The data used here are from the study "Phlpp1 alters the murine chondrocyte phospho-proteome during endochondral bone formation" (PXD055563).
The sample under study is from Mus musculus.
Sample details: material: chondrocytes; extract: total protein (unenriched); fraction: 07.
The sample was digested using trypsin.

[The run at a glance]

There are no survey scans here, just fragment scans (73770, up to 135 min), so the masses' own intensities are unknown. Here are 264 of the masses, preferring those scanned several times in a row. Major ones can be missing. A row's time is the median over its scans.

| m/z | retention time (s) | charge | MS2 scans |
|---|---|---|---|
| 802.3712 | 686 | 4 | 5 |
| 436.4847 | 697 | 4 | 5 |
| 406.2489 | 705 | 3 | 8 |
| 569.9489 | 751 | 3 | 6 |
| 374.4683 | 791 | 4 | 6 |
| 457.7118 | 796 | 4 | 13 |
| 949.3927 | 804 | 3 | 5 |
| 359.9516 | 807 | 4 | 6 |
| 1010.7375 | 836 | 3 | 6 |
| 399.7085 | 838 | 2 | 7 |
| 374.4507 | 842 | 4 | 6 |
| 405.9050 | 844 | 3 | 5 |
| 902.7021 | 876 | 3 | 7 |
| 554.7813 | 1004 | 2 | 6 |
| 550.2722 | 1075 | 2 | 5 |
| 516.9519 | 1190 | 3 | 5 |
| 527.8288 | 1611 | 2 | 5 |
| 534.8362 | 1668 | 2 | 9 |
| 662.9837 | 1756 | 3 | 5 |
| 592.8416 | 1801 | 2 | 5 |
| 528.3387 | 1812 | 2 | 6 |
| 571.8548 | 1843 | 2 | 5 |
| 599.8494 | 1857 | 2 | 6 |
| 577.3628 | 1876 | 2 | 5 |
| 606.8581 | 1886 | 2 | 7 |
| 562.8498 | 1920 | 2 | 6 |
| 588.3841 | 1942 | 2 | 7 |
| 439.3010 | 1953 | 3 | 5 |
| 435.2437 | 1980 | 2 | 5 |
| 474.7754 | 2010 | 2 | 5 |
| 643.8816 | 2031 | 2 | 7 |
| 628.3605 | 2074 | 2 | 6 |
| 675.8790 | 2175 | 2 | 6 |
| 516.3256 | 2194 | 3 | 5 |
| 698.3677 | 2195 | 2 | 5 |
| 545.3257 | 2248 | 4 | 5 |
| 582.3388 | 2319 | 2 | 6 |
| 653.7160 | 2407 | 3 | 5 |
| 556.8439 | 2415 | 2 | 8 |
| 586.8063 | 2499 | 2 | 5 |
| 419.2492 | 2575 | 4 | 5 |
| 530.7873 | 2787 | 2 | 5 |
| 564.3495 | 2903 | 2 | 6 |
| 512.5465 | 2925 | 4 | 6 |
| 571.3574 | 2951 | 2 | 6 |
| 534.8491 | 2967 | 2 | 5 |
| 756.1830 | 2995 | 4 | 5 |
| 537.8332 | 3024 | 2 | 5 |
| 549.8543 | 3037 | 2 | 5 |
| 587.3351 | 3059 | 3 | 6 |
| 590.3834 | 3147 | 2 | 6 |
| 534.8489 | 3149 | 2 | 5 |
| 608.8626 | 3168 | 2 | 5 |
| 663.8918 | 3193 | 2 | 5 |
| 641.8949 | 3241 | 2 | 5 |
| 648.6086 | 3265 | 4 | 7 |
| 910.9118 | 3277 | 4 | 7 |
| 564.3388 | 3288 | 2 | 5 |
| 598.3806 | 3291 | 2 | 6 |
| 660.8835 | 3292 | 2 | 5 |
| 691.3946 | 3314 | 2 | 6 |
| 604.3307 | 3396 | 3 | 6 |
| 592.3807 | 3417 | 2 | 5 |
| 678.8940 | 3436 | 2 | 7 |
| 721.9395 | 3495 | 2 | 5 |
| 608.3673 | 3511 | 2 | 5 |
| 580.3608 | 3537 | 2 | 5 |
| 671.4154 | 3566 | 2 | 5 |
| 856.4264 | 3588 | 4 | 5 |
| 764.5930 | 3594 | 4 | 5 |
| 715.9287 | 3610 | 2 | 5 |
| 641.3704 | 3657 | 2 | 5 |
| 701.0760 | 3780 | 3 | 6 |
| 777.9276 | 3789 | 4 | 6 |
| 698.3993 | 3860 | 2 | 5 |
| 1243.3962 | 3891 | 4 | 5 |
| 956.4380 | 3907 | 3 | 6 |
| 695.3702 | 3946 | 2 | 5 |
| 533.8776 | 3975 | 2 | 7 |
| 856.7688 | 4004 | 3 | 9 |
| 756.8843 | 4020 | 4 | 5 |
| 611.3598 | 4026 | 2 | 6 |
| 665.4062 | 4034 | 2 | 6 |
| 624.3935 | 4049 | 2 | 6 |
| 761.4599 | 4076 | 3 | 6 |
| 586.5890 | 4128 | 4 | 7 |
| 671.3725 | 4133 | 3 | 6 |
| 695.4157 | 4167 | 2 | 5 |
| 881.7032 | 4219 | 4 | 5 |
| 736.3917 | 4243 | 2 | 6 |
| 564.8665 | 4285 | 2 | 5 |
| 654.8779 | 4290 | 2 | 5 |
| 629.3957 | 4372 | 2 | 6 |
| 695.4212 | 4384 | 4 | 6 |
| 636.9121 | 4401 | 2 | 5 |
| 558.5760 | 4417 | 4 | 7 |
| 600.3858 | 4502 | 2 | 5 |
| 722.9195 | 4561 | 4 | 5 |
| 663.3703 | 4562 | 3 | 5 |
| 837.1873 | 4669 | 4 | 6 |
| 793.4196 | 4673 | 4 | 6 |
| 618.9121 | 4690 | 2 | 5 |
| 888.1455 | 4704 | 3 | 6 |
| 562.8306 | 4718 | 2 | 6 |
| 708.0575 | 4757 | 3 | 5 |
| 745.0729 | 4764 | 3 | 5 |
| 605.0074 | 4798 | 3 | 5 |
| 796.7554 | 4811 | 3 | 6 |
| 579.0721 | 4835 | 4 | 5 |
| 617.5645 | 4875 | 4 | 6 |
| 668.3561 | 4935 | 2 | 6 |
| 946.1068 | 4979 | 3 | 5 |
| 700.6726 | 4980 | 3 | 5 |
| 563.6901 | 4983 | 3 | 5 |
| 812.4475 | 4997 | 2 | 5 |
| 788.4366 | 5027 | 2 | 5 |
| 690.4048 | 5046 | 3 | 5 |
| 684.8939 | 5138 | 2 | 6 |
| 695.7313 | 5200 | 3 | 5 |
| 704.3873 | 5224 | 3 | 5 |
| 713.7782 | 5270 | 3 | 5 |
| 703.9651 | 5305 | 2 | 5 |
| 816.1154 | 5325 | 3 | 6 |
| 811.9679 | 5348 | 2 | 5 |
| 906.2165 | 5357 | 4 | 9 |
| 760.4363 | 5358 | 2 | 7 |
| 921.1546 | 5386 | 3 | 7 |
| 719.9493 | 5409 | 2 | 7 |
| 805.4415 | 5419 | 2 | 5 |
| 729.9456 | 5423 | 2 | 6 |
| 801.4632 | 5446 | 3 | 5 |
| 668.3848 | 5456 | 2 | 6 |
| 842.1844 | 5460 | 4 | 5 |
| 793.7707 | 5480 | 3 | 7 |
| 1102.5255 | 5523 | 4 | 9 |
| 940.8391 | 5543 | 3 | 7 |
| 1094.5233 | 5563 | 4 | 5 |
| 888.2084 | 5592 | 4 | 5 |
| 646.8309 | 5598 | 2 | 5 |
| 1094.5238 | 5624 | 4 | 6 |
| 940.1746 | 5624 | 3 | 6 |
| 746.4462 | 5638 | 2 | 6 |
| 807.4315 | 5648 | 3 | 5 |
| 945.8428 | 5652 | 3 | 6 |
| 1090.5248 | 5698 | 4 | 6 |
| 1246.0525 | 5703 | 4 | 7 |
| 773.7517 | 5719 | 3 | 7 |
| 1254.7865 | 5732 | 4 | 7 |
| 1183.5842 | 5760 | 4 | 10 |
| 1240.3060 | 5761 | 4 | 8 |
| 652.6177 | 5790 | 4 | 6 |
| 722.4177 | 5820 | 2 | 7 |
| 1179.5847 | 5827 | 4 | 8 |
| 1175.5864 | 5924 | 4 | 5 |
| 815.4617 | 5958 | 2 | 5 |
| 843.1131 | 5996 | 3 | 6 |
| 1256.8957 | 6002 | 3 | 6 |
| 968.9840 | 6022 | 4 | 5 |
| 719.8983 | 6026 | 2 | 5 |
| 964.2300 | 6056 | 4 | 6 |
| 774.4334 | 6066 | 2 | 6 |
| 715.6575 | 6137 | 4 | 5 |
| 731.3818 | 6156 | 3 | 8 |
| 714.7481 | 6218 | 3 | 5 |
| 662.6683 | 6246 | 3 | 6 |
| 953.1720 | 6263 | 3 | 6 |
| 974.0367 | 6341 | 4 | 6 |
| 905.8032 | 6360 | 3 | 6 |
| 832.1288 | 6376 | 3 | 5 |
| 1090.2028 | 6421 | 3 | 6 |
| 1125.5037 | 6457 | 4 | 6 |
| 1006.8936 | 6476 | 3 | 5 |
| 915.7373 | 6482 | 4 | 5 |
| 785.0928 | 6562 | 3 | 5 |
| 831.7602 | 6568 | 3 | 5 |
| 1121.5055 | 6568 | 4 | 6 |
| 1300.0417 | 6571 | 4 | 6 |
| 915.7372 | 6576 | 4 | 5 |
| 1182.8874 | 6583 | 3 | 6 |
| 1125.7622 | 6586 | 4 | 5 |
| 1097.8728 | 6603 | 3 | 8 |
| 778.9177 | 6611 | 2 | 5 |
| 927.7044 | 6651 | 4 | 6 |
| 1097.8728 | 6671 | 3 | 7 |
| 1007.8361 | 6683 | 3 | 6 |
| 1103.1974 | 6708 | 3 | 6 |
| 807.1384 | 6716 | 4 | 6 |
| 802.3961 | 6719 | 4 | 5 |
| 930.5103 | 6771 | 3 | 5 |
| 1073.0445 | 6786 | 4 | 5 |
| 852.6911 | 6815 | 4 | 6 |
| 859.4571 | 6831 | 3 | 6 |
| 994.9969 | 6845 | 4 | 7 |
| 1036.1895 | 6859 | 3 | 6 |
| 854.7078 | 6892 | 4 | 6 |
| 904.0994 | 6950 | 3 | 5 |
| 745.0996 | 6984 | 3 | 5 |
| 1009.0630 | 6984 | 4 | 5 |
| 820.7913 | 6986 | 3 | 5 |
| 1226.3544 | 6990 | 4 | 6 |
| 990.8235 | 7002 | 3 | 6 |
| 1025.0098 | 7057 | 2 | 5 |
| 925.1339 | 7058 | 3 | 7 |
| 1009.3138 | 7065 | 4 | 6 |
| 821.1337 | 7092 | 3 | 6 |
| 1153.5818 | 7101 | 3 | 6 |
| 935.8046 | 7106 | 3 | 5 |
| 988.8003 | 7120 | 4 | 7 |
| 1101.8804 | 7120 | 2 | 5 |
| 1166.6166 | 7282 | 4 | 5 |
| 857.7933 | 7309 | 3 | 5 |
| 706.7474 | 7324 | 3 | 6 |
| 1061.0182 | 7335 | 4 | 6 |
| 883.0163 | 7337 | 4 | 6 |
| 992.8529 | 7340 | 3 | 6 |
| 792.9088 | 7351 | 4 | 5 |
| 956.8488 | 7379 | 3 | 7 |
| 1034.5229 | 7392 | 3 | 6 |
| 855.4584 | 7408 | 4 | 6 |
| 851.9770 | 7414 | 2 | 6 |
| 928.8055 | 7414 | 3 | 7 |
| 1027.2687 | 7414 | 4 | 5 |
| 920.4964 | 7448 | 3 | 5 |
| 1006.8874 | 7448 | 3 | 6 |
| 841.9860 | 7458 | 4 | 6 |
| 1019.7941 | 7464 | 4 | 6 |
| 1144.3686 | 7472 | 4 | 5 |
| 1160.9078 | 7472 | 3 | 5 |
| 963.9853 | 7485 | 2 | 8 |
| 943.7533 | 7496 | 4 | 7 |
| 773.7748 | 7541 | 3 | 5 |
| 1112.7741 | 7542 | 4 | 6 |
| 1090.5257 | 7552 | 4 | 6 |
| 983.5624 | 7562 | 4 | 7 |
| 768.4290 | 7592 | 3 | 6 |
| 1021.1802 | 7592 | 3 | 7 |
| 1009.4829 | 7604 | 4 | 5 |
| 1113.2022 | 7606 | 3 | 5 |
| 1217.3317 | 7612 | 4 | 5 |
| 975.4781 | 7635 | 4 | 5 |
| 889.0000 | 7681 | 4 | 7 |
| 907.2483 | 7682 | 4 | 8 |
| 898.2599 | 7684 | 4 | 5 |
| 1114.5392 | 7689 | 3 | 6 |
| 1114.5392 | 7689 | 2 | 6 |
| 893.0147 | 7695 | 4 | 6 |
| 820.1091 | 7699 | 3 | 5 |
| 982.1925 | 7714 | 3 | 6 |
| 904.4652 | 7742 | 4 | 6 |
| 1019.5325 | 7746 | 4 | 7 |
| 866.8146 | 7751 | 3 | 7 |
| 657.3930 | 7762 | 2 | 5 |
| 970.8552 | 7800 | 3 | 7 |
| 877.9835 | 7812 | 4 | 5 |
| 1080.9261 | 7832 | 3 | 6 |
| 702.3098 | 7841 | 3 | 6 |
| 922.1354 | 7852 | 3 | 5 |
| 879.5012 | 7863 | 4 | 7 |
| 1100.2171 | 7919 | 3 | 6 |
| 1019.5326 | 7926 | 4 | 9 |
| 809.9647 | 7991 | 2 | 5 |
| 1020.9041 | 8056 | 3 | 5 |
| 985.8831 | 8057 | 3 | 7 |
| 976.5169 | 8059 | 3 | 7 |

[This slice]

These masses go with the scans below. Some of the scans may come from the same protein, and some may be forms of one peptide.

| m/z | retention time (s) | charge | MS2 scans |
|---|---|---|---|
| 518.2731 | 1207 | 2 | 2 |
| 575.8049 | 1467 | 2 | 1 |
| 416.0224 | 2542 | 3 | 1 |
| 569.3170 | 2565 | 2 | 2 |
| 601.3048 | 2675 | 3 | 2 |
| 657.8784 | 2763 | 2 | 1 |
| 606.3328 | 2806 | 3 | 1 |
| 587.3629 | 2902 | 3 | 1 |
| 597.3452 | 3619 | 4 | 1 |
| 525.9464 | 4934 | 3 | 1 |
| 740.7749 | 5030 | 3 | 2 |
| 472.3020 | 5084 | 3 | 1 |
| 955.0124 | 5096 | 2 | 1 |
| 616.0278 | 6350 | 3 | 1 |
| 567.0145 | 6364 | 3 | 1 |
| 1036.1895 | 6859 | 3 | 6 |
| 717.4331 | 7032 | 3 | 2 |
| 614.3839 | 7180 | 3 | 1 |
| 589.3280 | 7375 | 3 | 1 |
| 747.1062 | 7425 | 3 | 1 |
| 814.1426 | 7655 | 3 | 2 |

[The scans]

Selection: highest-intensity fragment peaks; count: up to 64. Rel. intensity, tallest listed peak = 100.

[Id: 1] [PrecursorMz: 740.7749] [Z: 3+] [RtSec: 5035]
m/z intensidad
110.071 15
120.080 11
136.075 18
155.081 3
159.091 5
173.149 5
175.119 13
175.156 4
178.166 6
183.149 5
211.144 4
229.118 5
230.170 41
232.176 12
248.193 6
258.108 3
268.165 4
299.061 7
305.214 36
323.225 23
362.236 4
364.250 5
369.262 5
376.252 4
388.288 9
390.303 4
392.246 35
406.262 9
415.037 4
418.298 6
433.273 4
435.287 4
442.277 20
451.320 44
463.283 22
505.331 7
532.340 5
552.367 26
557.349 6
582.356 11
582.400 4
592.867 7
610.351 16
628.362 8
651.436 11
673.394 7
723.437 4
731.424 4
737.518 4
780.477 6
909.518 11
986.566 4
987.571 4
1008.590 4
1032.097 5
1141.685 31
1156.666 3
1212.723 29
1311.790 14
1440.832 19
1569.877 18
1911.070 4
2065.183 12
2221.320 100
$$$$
Matched peaks: [(451.320, "y(1)"), (552.367, "y(2)"), (651.436, "y(3)"), (780.477, "y(4)"), (909.518, "y(5)"), (1008.590, "y(6)"), (737.518, "b(1)"), (369.262, "b(1)++"), (1141.685, "b(4)"), (1212.723, "b(5)"), (1311.790, "b(6)"), (1440.832, "b(7)"), (1569.877, "b(8)"), (120.080, "immonium F"), (305.214, "whole tag")]
What it could be:
* (+304.21)-K(+304.21)FQEAVEEVTK(+304.21), 99%
From: Endoplasmic reticulum mannosyl-oligosaccharide 1,2-alpha-mannosidase (Man1b1, A2AJ15)

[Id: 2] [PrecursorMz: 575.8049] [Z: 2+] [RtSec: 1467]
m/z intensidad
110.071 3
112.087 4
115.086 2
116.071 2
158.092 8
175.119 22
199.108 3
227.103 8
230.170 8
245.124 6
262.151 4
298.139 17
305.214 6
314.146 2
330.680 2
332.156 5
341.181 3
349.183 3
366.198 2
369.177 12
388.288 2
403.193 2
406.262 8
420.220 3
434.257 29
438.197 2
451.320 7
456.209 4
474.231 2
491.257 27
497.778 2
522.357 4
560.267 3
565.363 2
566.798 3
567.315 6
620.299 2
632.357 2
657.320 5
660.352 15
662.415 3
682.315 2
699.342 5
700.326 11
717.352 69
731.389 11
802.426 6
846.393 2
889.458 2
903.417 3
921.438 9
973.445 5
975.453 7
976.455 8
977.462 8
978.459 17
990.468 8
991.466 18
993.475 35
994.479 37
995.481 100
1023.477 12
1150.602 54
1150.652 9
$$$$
Matched peaks: [(175.119, "y(1)"), (262.151, "y(2)"), (349.183, "y(3)"), (420.220, "y(4)"), (491.257, "y(5)"), (620.299, "y(6)"), (717.352, "y(7)"), (434.257, "b(1)"), (660.352, "b(3)"), (731.389, "b(4)"), (802.426, "b(5)"), (889.458, "b(6)"), (158.092, "y(1)-NH3"), (245.124, "y(2)-NH3"), (332.156, "y(3)-NH3"), (403.193, "y(4)-NH3"), (474.231, "y(5)-NH3"), (699.342, "y(7)-H2O"), (700.326, "y(7)-NH3"), (406.262, "a(1)"), (632.357, "a(3)"), (566.798, "p-H2O++"), (1150.602, "p"), (298.139, "internal-PEA"), (369.177, "internal-PEAA"), (456.209, "internal-PEAAS"), (112.087, "immonium R-NH3"), (305.214, "whole tag")]
What it could be:
* (+304.21)-EPEAASSR, 99%
From: Ubiquitin carboxyl-terminal hydrolase 39 (Usp39, Q3TIX9)

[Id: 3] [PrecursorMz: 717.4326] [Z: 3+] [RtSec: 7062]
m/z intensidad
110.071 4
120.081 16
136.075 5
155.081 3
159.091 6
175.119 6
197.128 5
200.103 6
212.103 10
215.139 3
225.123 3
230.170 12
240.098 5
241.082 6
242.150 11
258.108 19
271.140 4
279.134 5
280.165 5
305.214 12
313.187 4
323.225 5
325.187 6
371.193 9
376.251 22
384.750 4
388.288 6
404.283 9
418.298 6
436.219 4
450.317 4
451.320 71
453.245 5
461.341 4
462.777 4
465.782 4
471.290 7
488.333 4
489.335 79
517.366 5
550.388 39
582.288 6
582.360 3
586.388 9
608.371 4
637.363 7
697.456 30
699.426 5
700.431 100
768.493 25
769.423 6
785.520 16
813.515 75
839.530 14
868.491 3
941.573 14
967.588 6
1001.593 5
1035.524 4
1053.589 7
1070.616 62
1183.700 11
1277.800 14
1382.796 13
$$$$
Matched peaks: [(451.320, "y(1)"), (550.388, "y(2)"), (697.456, "y(3)"), (768.493, "y(4)"), (384.750, "y(4)++"), (839.530, "y(5)"), (967.588, "y(6)"), (376.251, "b(1)"), (489.335, "b(2)"), (586.388, "b(3)"), (700.431, "b(4)"), (813.515, "b(5)"), (941.573, "b(6)"), (1070.616, "b(7)"), (1183.700, "b(8)"), (1382.796, "b(10)"), (1053.589, "b(7)-NH3"), (461.341, "a(2)"), (785.520, "a(5)"), (200.103, "internal-QA"), (212.103, "internal-PN"), (240.098, "internal-QE-H2O"), (242.150, "internal-IQ"), (258.108, "internal-QE"), (271.140, "internal-QAA"), (313.187, "internal-IQA"), (325.187, "internal-LPN"), (371.193, "internal-IQE"), (453.245, "internal-PNIQ"), (582.288, "internal-PNIQE"), (120.081, "immonium F"), (305.214, "whole tag")]
What it could be:
* (+304.21)-ALPNIQEIQAAFVK(+304.21), 99%
From: Myotubularin-related protein 10 (Mtmr10, Q7TPM9)

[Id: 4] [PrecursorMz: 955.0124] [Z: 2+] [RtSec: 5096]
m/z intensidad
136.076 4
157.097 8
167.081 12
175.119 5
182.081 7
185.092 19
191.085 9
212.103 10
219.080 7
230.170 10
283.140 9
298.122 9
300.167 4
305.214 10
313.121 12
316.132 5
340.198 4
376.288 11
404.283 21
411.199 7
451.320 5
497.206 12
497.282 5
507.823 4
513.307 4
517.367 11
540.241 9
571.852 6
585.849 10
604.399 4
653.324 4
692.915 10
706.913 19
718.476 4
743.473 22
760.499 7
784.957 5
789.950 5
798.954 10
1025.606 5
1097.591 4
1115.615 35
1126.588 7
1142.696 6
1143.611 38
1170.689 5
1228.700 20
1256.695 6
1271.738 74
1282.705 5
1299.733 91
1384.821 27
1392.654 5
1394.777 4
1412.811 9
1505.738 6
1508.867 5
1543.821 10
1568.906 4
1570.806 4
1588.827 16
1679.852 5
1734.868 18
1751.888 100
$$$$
Matched peaks: [(182.081, "y(1)"), (313.121, "y(2)"), (497.206, "y(4)"), (1392.654, "y(12)"), (1505.738, "y(13)"), (404.283, "b(1)"), (517.367, "b(2)"), (604.399, "b(3)"), (760.499, "b(4)"), (1170.689, "b(8)"), (585.849, "b(8)++"), (1299.733, "b(9)"), (1412.811, "b(10)"), (706.913, "b(10)++"), (798.954, "b(12)++"), (743.473, "b(4)-NH3"), (1025.606, "b(7)-NH3"), (513.307, "b(7)-NH3++"), (1282.705, "b(9)-NH3"), (789.950, "b(12)-H2O++"), (376.288, "a(1)"), (1142.696, "a(8)"), (1271.738, "a(9)"), (1384.821, "a(10)"), (283.140, "internal-PNA"), (298.122, "internal-PSM-H2O"), (316.132, "internal-PSM"), (411.199, "internal-PNAQ"), (540.241, "internal-PNAQE"), (653.324, "internal-PNAQEL"), (136.076, "immonium Y"), (305.214, "whole tag")]
What it could be:
* (+304.21)-VLSRPNAQELPSMY, 99%
From: Prohibitin-2 (Phb2, O35129)

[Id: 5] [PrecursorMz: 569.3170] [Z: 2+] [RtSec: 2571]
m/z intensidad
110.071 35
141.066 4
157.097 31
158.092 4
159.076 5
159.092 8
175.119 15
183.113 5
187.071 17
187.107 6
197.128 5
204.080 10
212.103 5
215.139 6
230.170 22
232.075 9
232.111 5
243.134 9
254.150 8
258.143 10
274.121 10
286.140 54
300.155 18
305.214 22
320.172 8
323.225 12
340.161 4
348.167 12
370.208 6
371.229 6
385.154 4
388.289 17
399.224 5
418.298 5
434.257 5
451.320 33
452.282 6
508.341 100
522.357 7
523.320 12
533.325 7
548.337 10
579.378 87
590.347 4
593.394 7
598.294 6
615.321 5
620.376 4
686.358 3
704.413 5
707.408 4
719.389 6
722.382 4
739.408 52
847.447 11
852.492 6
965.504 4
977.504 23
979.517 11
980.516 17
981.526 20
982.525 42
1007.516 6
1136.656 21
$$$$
Matched peaks: [(451.320, "y(1)"), (508.341, "y(2)"), (579.378, "y(3)"), (739.408, "y(4)"), (370.208, "y(4)++"), (852.492, "y(5)"), (981.526, "y(6)"), (157.097, "b(2)"), (286.140, "b(3)"), (399.224, "b(4)"), (722.382, "y(4)-NH3"), (258.143, "a(3)"), (371.229, "a(4)"), (159.076, "internal-GE-CO"), (187.071, "internal-GE"), (204.080, "internal-C(+57.02)A-CO"), (215.139, "internal-EL-CO"), (232.075, "internal-C(+57.02)A"), (243.134, "internal-EL"), (274.121, "internal-LC(+57.02)"), (300.155, "internal-GEL"), (305.214, "whole tag")]
What it could be:
* VGELC(+57.02)AGK(+304.21), 99%
From: Vinculin (Vcl, Q64727)

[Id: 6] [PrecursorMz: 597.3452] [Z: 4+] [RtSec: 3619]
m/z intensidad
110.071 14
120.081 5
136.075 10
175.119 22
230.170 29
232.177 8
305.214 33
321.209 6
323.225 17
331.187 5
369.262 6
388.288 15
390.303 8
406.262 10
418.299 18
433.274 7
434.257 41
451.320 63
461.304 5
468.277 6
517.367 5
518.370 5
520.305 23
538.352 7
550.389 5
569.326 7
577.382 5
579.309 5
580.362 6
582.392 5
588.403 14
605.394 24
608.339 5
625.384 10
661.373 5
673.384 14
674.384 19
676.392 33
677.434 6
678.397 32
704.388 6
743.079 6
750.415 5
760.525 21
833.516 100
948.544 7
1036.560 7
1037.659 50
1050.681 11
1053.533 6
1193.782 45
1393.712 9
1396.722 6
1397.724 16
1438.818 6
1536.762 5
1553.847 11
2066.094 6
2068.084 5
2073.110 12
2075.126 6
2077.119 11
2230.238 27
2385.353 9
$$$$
Matched peaks: [(175.119, "y(1)"), (833.516, "y(4)"), (948.544, "y(5)"), (1536.762, "y(10)"), (369.262, "b(1)++"), (1050.681, "b(4)"), (1438.818, "b(7)"), (1553.847, "b(8)"), (305.214, "whole tag")]
What it could be:
* (+304.21)-K(+304.21)IAELC(+57.02)DDPK(+304.21)ER, 99%
From: Vinculin (Vcl, Q64727)

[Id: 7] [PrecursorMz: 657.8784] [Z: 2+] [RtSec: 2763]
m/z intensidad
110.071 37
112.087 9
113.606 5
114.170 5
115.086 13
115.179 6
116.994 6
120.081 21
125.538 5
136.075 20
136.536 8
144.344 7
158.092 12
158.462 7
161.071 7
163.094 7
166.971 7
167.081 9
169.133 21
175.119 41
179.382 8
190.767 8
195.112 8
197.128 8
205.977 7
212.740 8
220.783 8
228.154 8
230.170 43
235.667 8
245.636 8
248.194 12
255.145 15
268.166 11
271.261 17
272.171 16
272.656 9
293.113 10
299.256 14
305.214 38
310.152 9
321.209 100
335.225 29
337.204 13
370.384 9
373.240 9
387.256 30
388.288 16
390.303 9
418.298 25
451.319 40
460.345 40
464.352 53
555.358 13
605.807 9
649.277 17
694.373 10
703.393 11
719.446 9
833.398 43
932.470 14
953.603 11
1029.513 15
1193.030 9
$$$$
Matched peaks: none made
What it could be: unknown

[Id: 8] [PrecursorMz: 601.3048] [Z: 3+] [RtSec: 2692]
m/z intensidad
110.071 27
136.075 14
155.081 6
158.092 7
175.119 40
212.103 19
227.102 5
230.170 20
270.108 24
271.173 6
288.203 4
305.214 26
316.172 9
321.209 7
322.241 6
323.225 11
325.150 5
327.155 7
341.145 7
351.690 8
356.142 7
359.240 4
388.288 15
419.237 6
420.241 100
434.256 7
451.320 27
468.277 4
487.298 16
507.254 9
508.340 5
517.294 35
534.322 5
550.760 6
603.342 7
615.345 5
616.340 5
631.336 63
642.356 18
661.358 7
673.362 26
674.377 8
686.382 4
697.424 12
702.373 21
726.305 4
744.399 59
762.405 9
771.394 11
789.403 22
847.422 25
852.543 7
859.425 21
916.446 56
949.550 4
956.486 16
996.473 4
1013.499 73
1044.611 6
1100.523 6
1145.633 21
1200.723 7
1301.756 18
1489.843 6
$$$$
Matched peaks: [(175.119, "y(1)"), (288.203, "y(2)"), (359.240, "y(3)"), (487.298, "y(4)"), (616.340, "y(5)"), (673.362, "y(6)"), (744.399, "y(7)"), (859.425, "y(8)"), (916.446, "y(9)"), (1013.499, "y(10)"), (507.254, "y(10)++"), (1100.523, "y(11)"), (420.241, "b(1)"), (517.294, "b(2)"), (631.336, "b(3)"), (702.373, "b(4)"), (789.403, "b(5)"), (158.092, "y(1)-NH3"), (271.173, "y(2)-NH3"), (996.473, "y(10)-NH3"), (771.394, "b(5)-H2O"), (603.342, "a(3)"), (674.377, "a(4)"), (155.081, "internal-PG"), (212.103, "internal-PN"), (270.108, "internal-PGD"), (341.145, "internal-PGDA"), (305.214, "whole tag")]
What it could be:
* (+304.21)-DPNASPGDAGEQAIR, 99%
From: Vinculin (Vcl, Q64727)

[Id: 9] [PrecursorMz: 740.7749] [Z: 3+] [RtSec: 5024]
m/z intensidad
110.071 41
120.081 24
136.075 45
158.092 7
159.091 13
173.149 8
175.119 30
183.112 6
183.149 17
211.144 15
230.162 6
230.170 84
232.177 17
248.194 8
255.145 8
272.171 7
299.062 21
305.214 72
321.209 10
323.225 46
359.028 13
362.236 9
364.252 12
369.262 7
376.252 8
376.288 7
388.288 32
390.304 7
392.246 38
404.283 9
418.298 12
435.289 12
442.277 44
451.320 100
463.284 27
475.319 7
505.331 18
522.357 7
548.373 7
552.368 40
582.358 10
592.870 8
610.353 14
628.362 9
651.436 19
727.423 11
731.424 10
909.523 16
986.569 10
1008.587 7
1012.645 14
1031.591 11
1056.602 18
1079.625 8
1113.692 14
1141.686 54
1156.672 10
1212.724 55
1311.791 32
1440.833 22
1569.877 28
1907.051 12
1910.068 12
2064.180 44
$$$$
The same precursor as scan 1 and at about the same time. The peaks in common include scan 1's b(6), b(7), b(8), y(1), y(2), y(3), y(5) and y(6).
Matched peaks: [(451.320, "y(1)"), (552.368, "y(2)"), (651.436, "y(3)"), (909.523, "y(5)"), (1008.587, "y(6)"), (1079.625, "y(7)"), (369.262, "b(1)++"), (1012.645, "b(3)"), (1141.686, "b(4)"), (1212.724, "b(5)"), (1311.791, "b(6)"), (1440.833, "b(7)"), (1569.877, "b(8)"), (1113.692, "a(4)"), (120.081, "immonium F"), (305.214, "whole tag")]
What it could be:
* (+304.21)-K(+304.21)FQEAVEEVTK(+304.21), 99%
From: Endoplasmic reticulum mannosyl-oligosaccharide 1,2-alpha-mannosidase (Man1b1, A2AJ15)

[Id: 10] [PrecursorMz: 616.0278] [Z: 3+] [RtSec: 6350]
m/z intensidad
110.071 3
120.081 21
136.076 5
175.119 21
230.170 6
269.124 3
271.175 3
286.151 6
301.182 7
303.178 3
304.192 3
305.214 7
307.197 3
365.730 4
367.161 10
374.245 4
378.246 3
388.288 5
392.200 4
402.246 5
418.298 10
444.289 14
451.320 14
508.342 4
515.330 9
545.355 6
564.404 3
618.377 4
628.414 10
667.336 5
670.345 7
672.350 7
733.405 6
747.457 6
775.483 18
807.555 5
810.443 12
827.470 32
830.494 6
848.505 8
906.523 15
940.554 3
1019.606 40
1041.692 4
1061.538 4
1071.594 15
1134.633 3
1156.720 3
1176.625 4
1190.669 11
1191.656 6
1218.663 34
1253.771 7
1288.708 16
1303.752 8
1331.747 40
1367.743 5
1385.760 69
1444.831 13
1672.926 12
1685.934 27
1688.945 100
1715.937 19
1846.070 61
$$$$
Matched peaks: [(175.119, "y(1)"), (303.178, "y(2)"), (402.246, "y(3)"), (515.330, "y(4)"), (628.414, "y(5)"), (775.483, "y(6)"), (906.523, "y(7)"), (1019.606, "y(8)"), (1134.633, "y(9)"), (1191.656, "y(10)"), (1288.708, "y(11)"), (1385.760, "y(12)"), (827.470, "b(5)"), (940.554, "b(6)"), (1071.594, "b(7)"), (1218.663, "b(8)"), (1331.747, "b(9)"), (1444.831, "b(10)"), (286.151, "y(2)-NH3"), (1367.743, "y(12)-H2O"), (271.175, "b(2)-NH3++"), (810.443, "b(5)-NH3"), (1190.669, "a(8)"), (1303.752, "a(9)"), (1846.070, "p"), (367.161, "internal-PPGD"), (374.245, "internal-FLL"), (392.200, "internal-IMF"), (120.081, "immonium F"), (305.214, "whole tag")]
What it could be:
* (+304.21)-RPPGDIMFLLVQR, 99%
From: Ubiquitin carboxyl-terminal hydrolase 39 (Usp39, Q3TIX9)

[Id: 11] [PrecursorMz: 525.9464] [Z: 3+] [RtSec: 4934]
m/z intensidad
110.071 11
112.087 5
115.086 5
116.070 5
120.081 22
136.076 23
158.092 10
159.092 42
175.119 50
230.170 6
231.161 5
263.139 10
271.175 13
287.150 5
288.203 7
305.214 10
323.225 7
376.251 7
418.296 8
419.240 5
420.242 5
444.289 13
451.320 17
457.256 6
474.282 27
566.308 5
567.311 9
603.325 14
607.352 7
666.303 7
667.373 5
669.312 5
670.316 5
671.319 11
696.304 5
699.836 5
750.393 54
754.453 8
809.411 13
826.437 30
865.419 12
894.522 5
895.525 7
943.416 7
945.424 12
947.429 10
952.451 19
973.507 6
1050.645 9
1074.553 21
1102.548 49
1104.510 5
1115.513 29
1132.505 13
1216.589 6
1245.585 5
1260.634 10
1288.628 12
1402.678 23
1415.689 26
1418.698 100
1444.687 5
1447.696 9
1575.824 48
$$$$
Matched peaks: [(175.119, "y(1)"), (288.203, "y(2)"), (474.282, "y(3)"), (603.325, "y(4)"), (750.393, "y(5)"), (865.419, "y(6)"), (952.451, "y(7)"), (1115.513, "y(8)"), (231.161, "b(1)++"), (826.437, "b(4)"), (973.507, "b(5)"), (1102.548, "b(6)"), (1288.628, "b(7)"), (158.092, "y(1)-NH3"), (271.175, "y(2)-NH3"), (457.256, "y(3)-NH3"), (607.352, "b(2)-NH3"), (809.411, "b(4)-NH3"), (1074.553, "a(6)"), (1260.634, "a(7)"), (1575.824, "p"), (112.087, "immonium R-NH3"), (120.081, "immonium F"), (136.076, "immonium Y"), (159.092, "immonium W"), (305.214, "whole tag")]
What it could be:
* (+304.21)-RYSDFEWLR, 99%
From: Sorting nexin-3 (Snx3, O70492)

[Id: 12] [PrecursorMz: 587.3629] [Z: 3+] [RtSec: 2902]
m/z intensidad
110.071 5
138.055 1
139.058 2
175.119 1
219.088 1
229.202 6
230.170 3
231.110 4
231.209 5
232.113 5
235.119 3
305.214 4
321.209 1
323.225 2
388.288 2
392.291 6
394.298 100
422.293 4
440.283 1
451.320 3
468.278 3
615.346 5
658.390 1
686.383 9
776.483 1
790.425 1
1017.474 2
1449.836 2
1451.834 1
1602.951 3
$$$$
Matched peaks: [(451.320, "y(1)"), (790.425, "b(5)"), (305.214, "whole tag")]
What it could be:
* (+304.21)-AGIEDSK(+304.21)K(+304.21), 90%
From: PCI domain-containing protein 2 (Pcid2, Q8BFV2)

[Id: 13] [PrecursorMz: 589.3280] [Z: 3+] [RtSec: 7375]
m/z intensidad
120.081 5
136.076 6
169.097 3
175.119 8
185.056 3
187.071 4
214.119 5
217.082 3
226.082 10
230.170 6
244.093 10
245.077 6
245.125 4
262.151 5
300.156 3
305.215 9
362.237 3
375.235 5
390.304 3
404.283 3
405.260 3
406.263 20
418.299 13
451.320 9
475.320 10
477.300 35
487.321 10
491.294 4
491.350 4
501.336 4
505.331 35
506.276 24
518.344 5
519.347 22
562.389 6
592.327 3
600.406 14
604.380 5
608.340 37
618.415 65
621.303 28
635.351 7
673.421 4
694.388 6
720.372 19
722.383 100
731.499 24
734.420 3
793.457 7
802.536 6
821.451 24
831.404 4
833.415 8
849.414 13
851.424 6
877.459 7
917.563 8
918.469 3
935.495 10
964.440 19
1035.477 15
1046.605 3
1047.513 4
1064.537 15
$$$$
Matched peaks: [(175.119, "y(1)"), (262.151, "y(2)"), (375.235, "y(3)"), (506.276, "y(4)"), (621.303, "y(5)"), (720.372, "y(6)"), (849.414, "y(7)"), (964.440, "y(8)"), (1035.477, "y(9)"), (418.299, "b(1)"), (505.331, "b(2)"), (618.415, "b(3)"), (731.499, "b(4)"), (802.536, "b(5)"), (917.563, "b(6)"), (1046.605, "b(7)"), (245.125, "y(2)-NH3"), (831.404, "y(7)-H2O"), (487.321, "b(2)-H2O"), (600.406, "b(3)-H2O"), (390.304, "a(1)"), (187.071, "internal-AD"), (217.082, "internal-DE-CO"), (245.077, "internal-DE"), (300.156, "internal-LAD"), (305.215, "whole tag")]
What it could be:
* (+304.21)-LSLLADEVDMLSR, 99%
From: Myotubularin-related protein 10 (Mtmr10, Q7TPM9)

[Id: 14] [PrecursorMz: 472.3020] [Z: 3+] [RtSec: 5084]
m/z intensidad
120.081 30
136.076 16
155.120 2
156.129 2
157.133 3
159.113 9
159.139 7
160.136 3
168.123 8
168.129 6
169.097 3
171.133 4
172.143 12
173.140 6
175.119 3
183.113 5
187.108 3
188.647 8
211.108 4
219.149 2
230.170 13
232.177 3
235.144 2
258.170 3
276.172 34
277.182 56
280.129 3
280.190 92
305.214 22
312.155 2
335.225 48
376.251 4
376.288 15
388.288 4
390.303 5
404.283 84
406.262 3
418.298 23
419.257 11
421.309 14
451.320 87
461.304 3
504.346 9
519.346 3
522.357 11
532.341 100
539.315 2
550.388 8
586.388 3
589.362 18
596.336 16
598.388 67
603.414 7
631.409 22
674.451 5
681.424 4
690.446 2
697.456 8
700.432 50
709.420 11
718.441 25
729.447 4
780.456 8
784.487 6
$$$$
Matched peaks: [(451.320, "y(1)"), (598.388, "y(2)"), (697.456, "y(3)"), (784.487, "y(4)"), (404.283, "b(1)"), (532.341, "b(2)"), (631.409, "b(3)"), (718.441, "b(4)"), (700.432, "b(4)-H2O"), (376.288, "a(1)"), (504.346, "a(2)"), (603.414, "a(3)"), (690.446, "a(4)"), (159.113, "internal-VS-CO"), (169.097, "internal-VS-H2O"), (187.108, "internal-VS"), (120.081, "immonium F"), (305.214, "whole tag")]
What it could be:
* (+304.21)-VQVSVFK(+304.21), 99%
From: Argininosuccinate synthase (Ass1, P16460)

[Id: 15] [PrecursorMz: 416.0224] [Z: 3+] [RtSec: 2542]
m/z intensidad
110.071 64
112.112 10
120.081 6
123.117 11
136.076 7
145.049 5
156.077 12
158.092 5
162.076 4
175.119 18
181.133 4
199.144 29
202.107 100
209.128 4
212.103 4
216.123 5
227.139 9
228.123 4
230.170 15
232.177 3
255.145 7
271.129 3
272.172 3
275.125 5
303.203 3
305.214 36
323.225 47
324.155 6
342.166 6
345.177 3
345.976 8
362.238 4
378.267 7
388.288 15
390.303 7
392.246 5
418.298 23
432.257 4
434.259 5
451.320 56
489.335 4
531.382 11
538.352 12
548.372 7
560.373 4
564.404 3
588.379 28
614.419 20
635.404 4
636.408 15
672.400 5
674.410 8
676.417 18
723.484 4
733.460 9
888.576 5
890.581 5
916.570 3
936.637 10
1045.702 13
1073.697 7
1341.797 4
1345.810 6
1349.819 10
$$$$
Matched peaks: none made
What it could be: not identified

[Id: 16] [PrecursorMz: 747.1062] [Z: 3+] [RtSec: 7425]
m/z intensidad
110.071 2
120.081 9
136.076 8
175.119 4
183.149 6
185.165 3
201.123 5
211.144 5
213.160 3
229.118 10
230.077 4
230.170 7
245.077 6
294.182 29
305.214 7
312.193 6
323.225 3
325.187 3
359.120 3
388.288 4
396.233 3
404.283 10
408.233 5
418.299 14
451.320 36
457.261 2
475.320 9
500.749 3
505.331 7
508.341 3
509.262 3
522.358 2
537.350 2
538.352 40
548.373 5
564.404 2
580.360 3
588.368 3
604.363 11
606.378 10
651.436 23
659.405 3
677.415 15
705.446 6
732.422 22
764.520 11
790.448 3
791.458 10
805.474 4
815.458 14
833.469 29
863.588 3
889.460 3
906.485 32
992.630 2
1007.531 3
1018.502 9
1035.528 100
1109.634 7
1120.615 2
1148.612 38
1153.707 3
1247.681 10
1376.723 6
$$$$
Matched peaks: [(451.320, "y(1)"), (538.352, "y(2)"), (651.436, "y(3)"), (764.520, "y(4)"), (863.588, "y(5)"), (992.630, "y(6)"), (418.299, "b(1)"), (505.331, "b(2)"), (606.378, "b(3)"), (677.415, "b(4)"), (791.458, "b(5)"), (906.485, "b(6)"), (1035.528, "b(7)"), (1148.612, "b(8)"), (1247.681, "b(9)"), (1376.723, "b(10)"), (537.350, "y(7)-H2O++"), (588.368, "b(3)-H2O"), (659.405, "b(4)-H2O"), (889.460, "b(6)-NH3"), (1018.502, "b(7)-NH3"), (1007.531, "a(7)"), (1120.615, "a(8)"), (185.165, "internal-IV-CO"), (201.123, "internal-LS"), (213.160, "internal-IV"), (229.118, "internal-VE"), (230.077, "internal-ND"), (245.077, "internal-DE"), (359.120, "internal-NDE"), (305.214, "whole tag")]
What it could be:
* (+304.21)-LSTANDEIVEVLLSK(+304.21), 99%
From: Regulator of MON1-CCZ1 complex (Rmc1, Q8VC42)

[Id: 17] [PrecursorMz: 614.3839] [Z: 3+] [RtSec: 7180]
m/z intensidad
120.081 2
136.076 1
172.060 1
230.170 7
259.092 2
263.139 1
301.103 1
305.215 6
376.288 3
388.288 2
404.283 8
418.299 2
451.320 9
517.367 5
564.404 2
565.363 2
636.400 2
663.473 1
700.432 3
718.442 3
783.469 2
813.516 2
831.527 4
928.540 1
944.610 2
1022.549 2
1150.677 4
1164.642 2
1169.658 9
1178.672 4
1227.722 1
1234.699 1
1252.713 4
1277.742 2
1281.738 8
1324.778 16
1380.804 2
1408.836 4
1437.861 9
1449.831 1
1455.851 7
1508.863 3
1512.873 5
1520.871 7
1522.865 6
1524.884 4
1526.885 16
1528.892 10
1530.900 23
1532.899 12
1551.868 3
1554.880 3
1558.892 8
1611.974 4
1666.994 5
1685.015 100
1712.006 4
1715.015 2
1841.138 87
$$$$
Matched peaks: [(451.320, "y(1)"), (564.404, "y(2)"), (663.473, "y(3)"), (928.540, "y(5)"), (1227.722, "y(8)"), (1324.778, "y(9)"), (1437.861, "y(10)"), (404.283, "b(1)"), (517.367, "b(2)"), (1178.672, "b(8)"), (1277.742, "b(9)"), (376.288, "a(1)"), (1150.677, "a(8)"), (1841.138, "p"), (305.215, "whole tag")]
What it could be:
* (+304.21)-VLPSIVNEVLK(+304.21) with a sodium ion in place of a proton (+21.982 Da) (unlocalised), 40%
* other, 60%
From: Prohibitin-2 (Phb2, O35129), if the peptide is right

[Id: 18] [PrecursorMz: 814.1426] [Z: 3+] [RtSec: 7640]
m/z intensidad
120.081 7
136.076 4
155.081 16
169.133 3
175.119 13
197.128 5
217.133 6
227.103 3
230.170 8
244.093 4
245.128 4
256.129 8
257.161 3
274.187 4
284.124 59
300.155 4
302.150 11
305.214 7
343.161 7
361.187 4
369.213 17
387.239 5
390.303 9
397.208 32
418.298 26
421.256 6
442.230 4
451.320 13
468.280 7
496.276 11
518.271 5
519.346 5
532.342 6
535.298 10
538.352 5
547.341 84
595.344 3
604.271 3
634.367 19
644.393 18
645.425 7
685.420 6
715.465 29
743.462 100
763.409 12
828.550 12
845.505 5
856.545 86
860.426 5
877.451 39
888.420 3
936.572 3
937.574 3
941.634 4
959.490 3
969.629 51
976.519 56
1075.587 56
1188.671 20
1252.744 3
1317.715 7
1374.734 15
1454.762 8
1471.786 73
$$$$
Matched peaks: [(175.119, "y(1)"), (274.187, "y(2)"), (421.256, "y(3)"), (535.298, "y(4)"), (634.367, "y(5)"), (763.409, "y(6)"), (877.451, "y(7)"), (976.519, "y(8)"), (1075.587, "y(9)"), (1188.671, "y(10)"), (1317.715, "y(11)"), (1374.734, "y(12)"), (1471.786, "y(13)"), (418.298, "b(1)"), (547.341, "b(2)"), (644.393, "b(3)"), (743.462, "b(4)"), (856.545, "b(5)"), (969.629, "b(6)"), (1252.744, "b(9)"), (257.161, "y(2)-NH3"), (518.271, "y(4)-NH3"), (860.426, "y(7)-NH3"), (959.490, "y(8)-NH3"), (1454.762, "y(13)-NH3"), (390.303, "a(1)"), (519.346, "a(2)"), (715.465, "a(4)"), (828.550, "a(5)"), (941.634, "a(6)"), (155.081, "internal-PG"), (169.133, "internal-PV-CO"), (197.128, "internal-PV"), (227.103, "internal-EP"), (244.093, "internal-NE"), (284.124, "internal-PGE"), (300.155, "internal-GEI"), (343.161, "internal-VNE"), (361.187, "internal-VNF"), (397.208, "internal-LPGE"), (442.230, "internal-VVNE"), (496.276, "internal-PGEIV"), (595.344, "internal-PGEIVV"), (120.081, "immonium F"), (305.214, "whole tag")]
What it could be:
* (+304.21)-LEPVLLPGEIVVNEVNFVR, 99%
From: Myotubularin-related protein 10 (Mtmr10, Q7TPM9)

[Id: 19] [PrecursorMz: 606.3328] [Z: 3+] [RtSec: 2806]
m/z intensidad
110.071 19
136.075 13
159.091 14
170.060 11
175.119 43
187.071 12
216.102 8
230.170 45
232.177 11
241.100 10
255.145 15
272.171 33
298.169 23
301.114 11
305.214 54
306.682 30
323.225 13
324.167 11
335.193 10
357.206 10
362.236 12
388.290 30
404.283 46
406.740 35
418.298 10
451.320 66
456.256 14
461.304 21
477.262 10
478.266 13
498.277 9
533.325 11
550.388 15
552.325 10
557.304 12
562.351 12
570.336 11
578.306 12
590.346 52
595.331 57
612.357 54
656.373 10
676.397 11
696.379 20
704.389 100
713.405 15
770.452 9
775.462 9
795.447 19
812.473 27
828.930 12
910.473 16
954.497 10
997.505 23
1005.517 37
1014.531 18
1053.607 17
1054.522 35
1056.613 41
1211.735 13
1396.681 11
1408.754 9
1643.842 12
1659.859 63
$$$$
Matched peaks: [(175.119, "y(1)"), (272.171, "y(2)"), (612.357, "y(5)"), (306.682, "y(5)++"), (713.405, "y(6)"), (357.206, "y(6)++"), (812.473, "y(7)"), (406.740, "y(7)++"), (1014.531, "y(9)"), (557.304, "y(10)++"), (404.283, "b(1)"), (461.304, "b(2)"), (590.346, "b(3)"), (704.389, "b(4)"), (1005.517, "b(7)"), (255.145, "y(2)-NH3"), (498.277, "y(4)-NH3"), (595.331, "y(5)-NH3"), (298.169, "y(5)-NH3++"), (696.379, "y(6)-NH3"), (795.447, "y(7)-NH3"), (910.473, "y(8)-NH3"), (997.505, "y(9)-NH3"), (1396.681, "y(13)-NH3"), (562.351, "a(3)"), (676.397, "a(4)"), (187.071, "internal-GE"), (301.114, "internal-GEN"), (305.214, "whole tag")]
What it could be:
* (+304.21)-VGENVSDVTPSRPR, 99%
From: Gamma-tubulin complex component 6 (Tubgcp6, G5E8P0)

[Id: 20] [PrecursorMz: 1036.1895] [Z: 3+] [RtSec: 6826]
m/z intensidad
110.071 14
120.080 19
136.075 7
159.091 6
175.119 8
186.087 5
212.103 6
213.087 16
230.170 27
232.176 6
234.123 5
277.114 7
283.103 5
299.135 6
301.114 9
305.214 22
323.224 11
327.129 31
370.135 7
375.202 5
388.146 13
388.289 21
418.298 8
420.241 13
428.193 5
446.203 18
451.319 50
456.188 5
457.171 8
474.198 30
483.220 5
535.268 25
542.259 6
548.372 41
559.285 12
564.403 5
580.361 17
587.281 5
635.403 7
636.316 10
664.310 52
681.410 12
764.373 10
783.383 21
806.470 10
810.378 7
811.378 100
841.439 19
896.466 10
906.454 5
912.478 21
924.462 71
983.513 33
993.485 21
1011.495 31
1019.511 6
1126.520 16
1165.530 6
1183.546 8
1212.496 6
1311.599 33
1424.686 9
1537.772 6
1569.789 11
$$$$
Matched peaks: none made
What it could be: unknown

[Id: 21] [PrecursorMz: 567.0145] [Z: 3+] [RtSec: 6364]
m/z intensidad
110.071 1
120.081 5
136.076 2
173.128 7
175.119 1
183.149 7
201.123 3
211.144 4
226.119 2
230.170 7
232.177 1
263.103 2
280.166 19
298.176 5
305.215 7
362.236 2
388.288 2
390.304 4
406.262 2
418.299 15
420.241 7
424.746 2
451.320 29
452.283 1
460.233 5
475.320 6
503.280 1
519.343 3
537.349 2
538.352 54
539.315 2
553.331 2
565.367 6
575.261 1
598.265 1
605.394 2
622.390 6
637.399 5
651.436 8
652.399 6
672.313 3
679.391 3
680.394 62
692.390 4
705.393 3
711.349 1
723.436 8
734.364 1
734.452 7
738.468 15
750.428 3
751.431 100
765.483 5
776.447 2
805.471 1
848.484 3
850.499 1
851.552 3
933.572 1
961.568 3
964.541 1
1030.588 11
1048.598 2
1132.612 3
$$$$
Matched peaks: [(451.320, "y(1)"), (538.352, "y(2)"), (651.436, "y(3)"), (738.468, "y(4)"), (851.552, "y(5)"), (418.299, "b(1)"), (565.367, "b(2)"), (680.394, "b(3)"), (751.431, "b(4)"), (848.484, "b(5)"), (961.568, "b(6)"), (1048.598, "b(7)"), (1030.588, "b(7)-H2O"), (390.304, "a(1)"), (652.399, "a(3)"), (723.436, "a(4)"), (933.572, "a(6)"), (173.128, "internal-LS-CO"), (183.149, "internal-PL-CO"), (201.123, "internal-LS"), (211.144, "internal-PL"), (263.103, "internal-FD"), (280.166, "internal-PLS-H2O"), (298.176, "internal-PLS"), (120.081, "immonium F"), (305.215, "whole tag")]
What it could be:
* (+304.21)-LFDAPLSISK(+304.21), 99%
From: WASH complex subunit 1 (Washc1, Q8VDD8)

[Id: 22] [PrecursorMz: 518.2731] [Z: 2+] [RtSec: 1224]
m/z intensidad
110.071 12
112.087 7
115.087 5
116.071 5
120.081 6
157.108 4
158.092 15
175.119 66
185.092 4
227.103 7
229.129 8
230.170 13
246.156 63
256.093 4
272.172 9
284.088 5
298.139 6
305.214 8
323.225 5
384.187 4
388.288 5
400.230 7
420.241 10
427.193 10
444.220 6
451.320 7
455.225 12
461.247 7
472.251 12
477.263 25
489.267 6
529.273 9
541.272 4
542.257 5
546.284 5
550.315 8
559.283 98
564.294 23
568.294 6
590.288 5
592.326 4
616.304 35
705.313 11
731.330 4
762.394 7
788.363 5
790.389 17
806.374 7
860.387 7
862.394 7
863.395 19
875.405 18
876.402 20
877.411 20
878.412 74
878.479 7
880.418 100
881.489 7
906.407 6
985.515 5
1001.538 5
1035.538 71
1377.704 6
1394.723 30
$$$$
Matched peaks: [(175.119, "y(1)"), (246.156, "y(2)"), (472.251, "y(4)"), (559.283, "y(5)"), (477.263, "b(2)"), (564.294, "b(3)"), (790.389, "b(5)"), (157.108, "y(1)-H2O"), (158.092, "y(1)-NH3"), (229.129, "y(2)-NH3"), (455.225, "y(4)-NH3"), (541.272, "y(5)-H2O"), (542.257, "y(5)-NH3"), (546.284, "b(3)-H2O"), (762.394, "a(5)"), (1035.538, "p"), (298.139, "internal-PEA"), (112.087, "immonium R-NH3"), (305.214, "whole tag")]
What it could be:
* (+304.21)-GDSPEAR, 95%
From: Vinculin (Vcl, Q64727)

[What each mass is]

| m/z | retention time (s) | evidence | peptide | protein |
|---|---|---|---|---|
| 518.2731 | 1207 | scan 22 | (+304.21)-GDSPEAR | Vcl |
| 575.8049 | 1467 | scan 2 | (+304.21)-EPEAASSR | Usp39 |
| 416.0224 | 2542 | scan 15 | unknown | - |
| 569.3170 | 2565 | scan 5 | VGELC(+57.02)AGK(+304.21) | Vcl |
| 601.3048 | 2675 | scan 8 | (+304.21)-DPNASPGDAGEQAIR | Vcl |
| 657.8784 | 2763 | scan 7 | unknown | - |
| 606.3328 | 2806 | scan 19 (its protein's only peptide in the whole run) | (+304.21)-VGENVSDVTPSRPR | Tubgcp6 (rests on one peptide) |
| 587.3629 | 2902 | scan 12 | (+304.21)-AGIEDSK(+304.21)K(+304.21) | Pcid2 |
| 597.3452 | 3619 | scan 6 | (+304.21)-K(+304.21)IAELC(+57.02)DDPK(+304.21)ER | Vcl |
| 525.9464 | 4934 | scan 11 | (+304.21)-RYSDFEWLR | Snx3 |
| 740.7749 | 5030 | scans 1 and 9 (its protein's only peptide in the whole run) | (+304.21)-K(+304.21)FQEAVEEVTK(+304.21) | Man1b1 (rests on one peptide) |
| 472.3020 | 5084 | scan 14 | (+304.21)-VQVSVFK(+304.21) | Ass1 |
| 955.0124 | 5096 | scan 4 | (+304.21)-VLSRPNAQELPSMY | Phb2 |
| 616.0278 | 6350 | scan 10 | (+304.21)-RPPGDIMFLLVQR | Usp39 |
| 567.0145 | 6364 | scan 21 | (+304.21)-LFDAPLSISK(+304.21) | Washc1 |
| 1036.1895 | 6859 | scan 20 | unknown | - |
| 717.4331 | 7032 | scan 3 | (+304.21)-ALPNIQEIQAAFVK(+304.21) | Mtmr10 |
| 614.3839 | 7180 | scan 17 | (+304.21)-VLPSIVNEVLK(+304.21) with a sodium ion in place of a proton (+21.982 Da); the site is not settled (only a guess) | Phb2, if the peptide is right |
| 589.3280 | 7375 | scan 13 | (+304.21)-LSLLADEVDMLSR | Mtmr10 |
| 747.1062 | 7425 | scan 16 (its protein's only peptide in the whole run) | (+304.21)-LSTANDEIVEVLLSK(+304.21) | Rmc1 (rests on one peptide) |
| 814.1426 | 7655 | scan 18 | (+304.21)-LEPVLLPGEIVVNEVNFVR | Mtmr10 |

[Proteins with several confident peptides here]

- Scans 2 and 10: 2 peptides of Ubiquitin carboxyl-terminal hydrolase 39 (Usp39, Q3TIX9). These scans cover residues 37-44 and 263-275 of its 564 residues.
- Scans 3, 13 and 18: 3 peptides of Myotubularin-related protein 10 (Mtmr10, Q7TPM9). These scans cover residues 34-52, 331-344 and 678-690 of its 771 residues.
- Scans 5, 6, 8 and 22: 4 peptides of Vinculin (Vcl, Q64727). These scans cover residues 286-300, 309-316, 417-428 and 454-460 of its 1066 residues.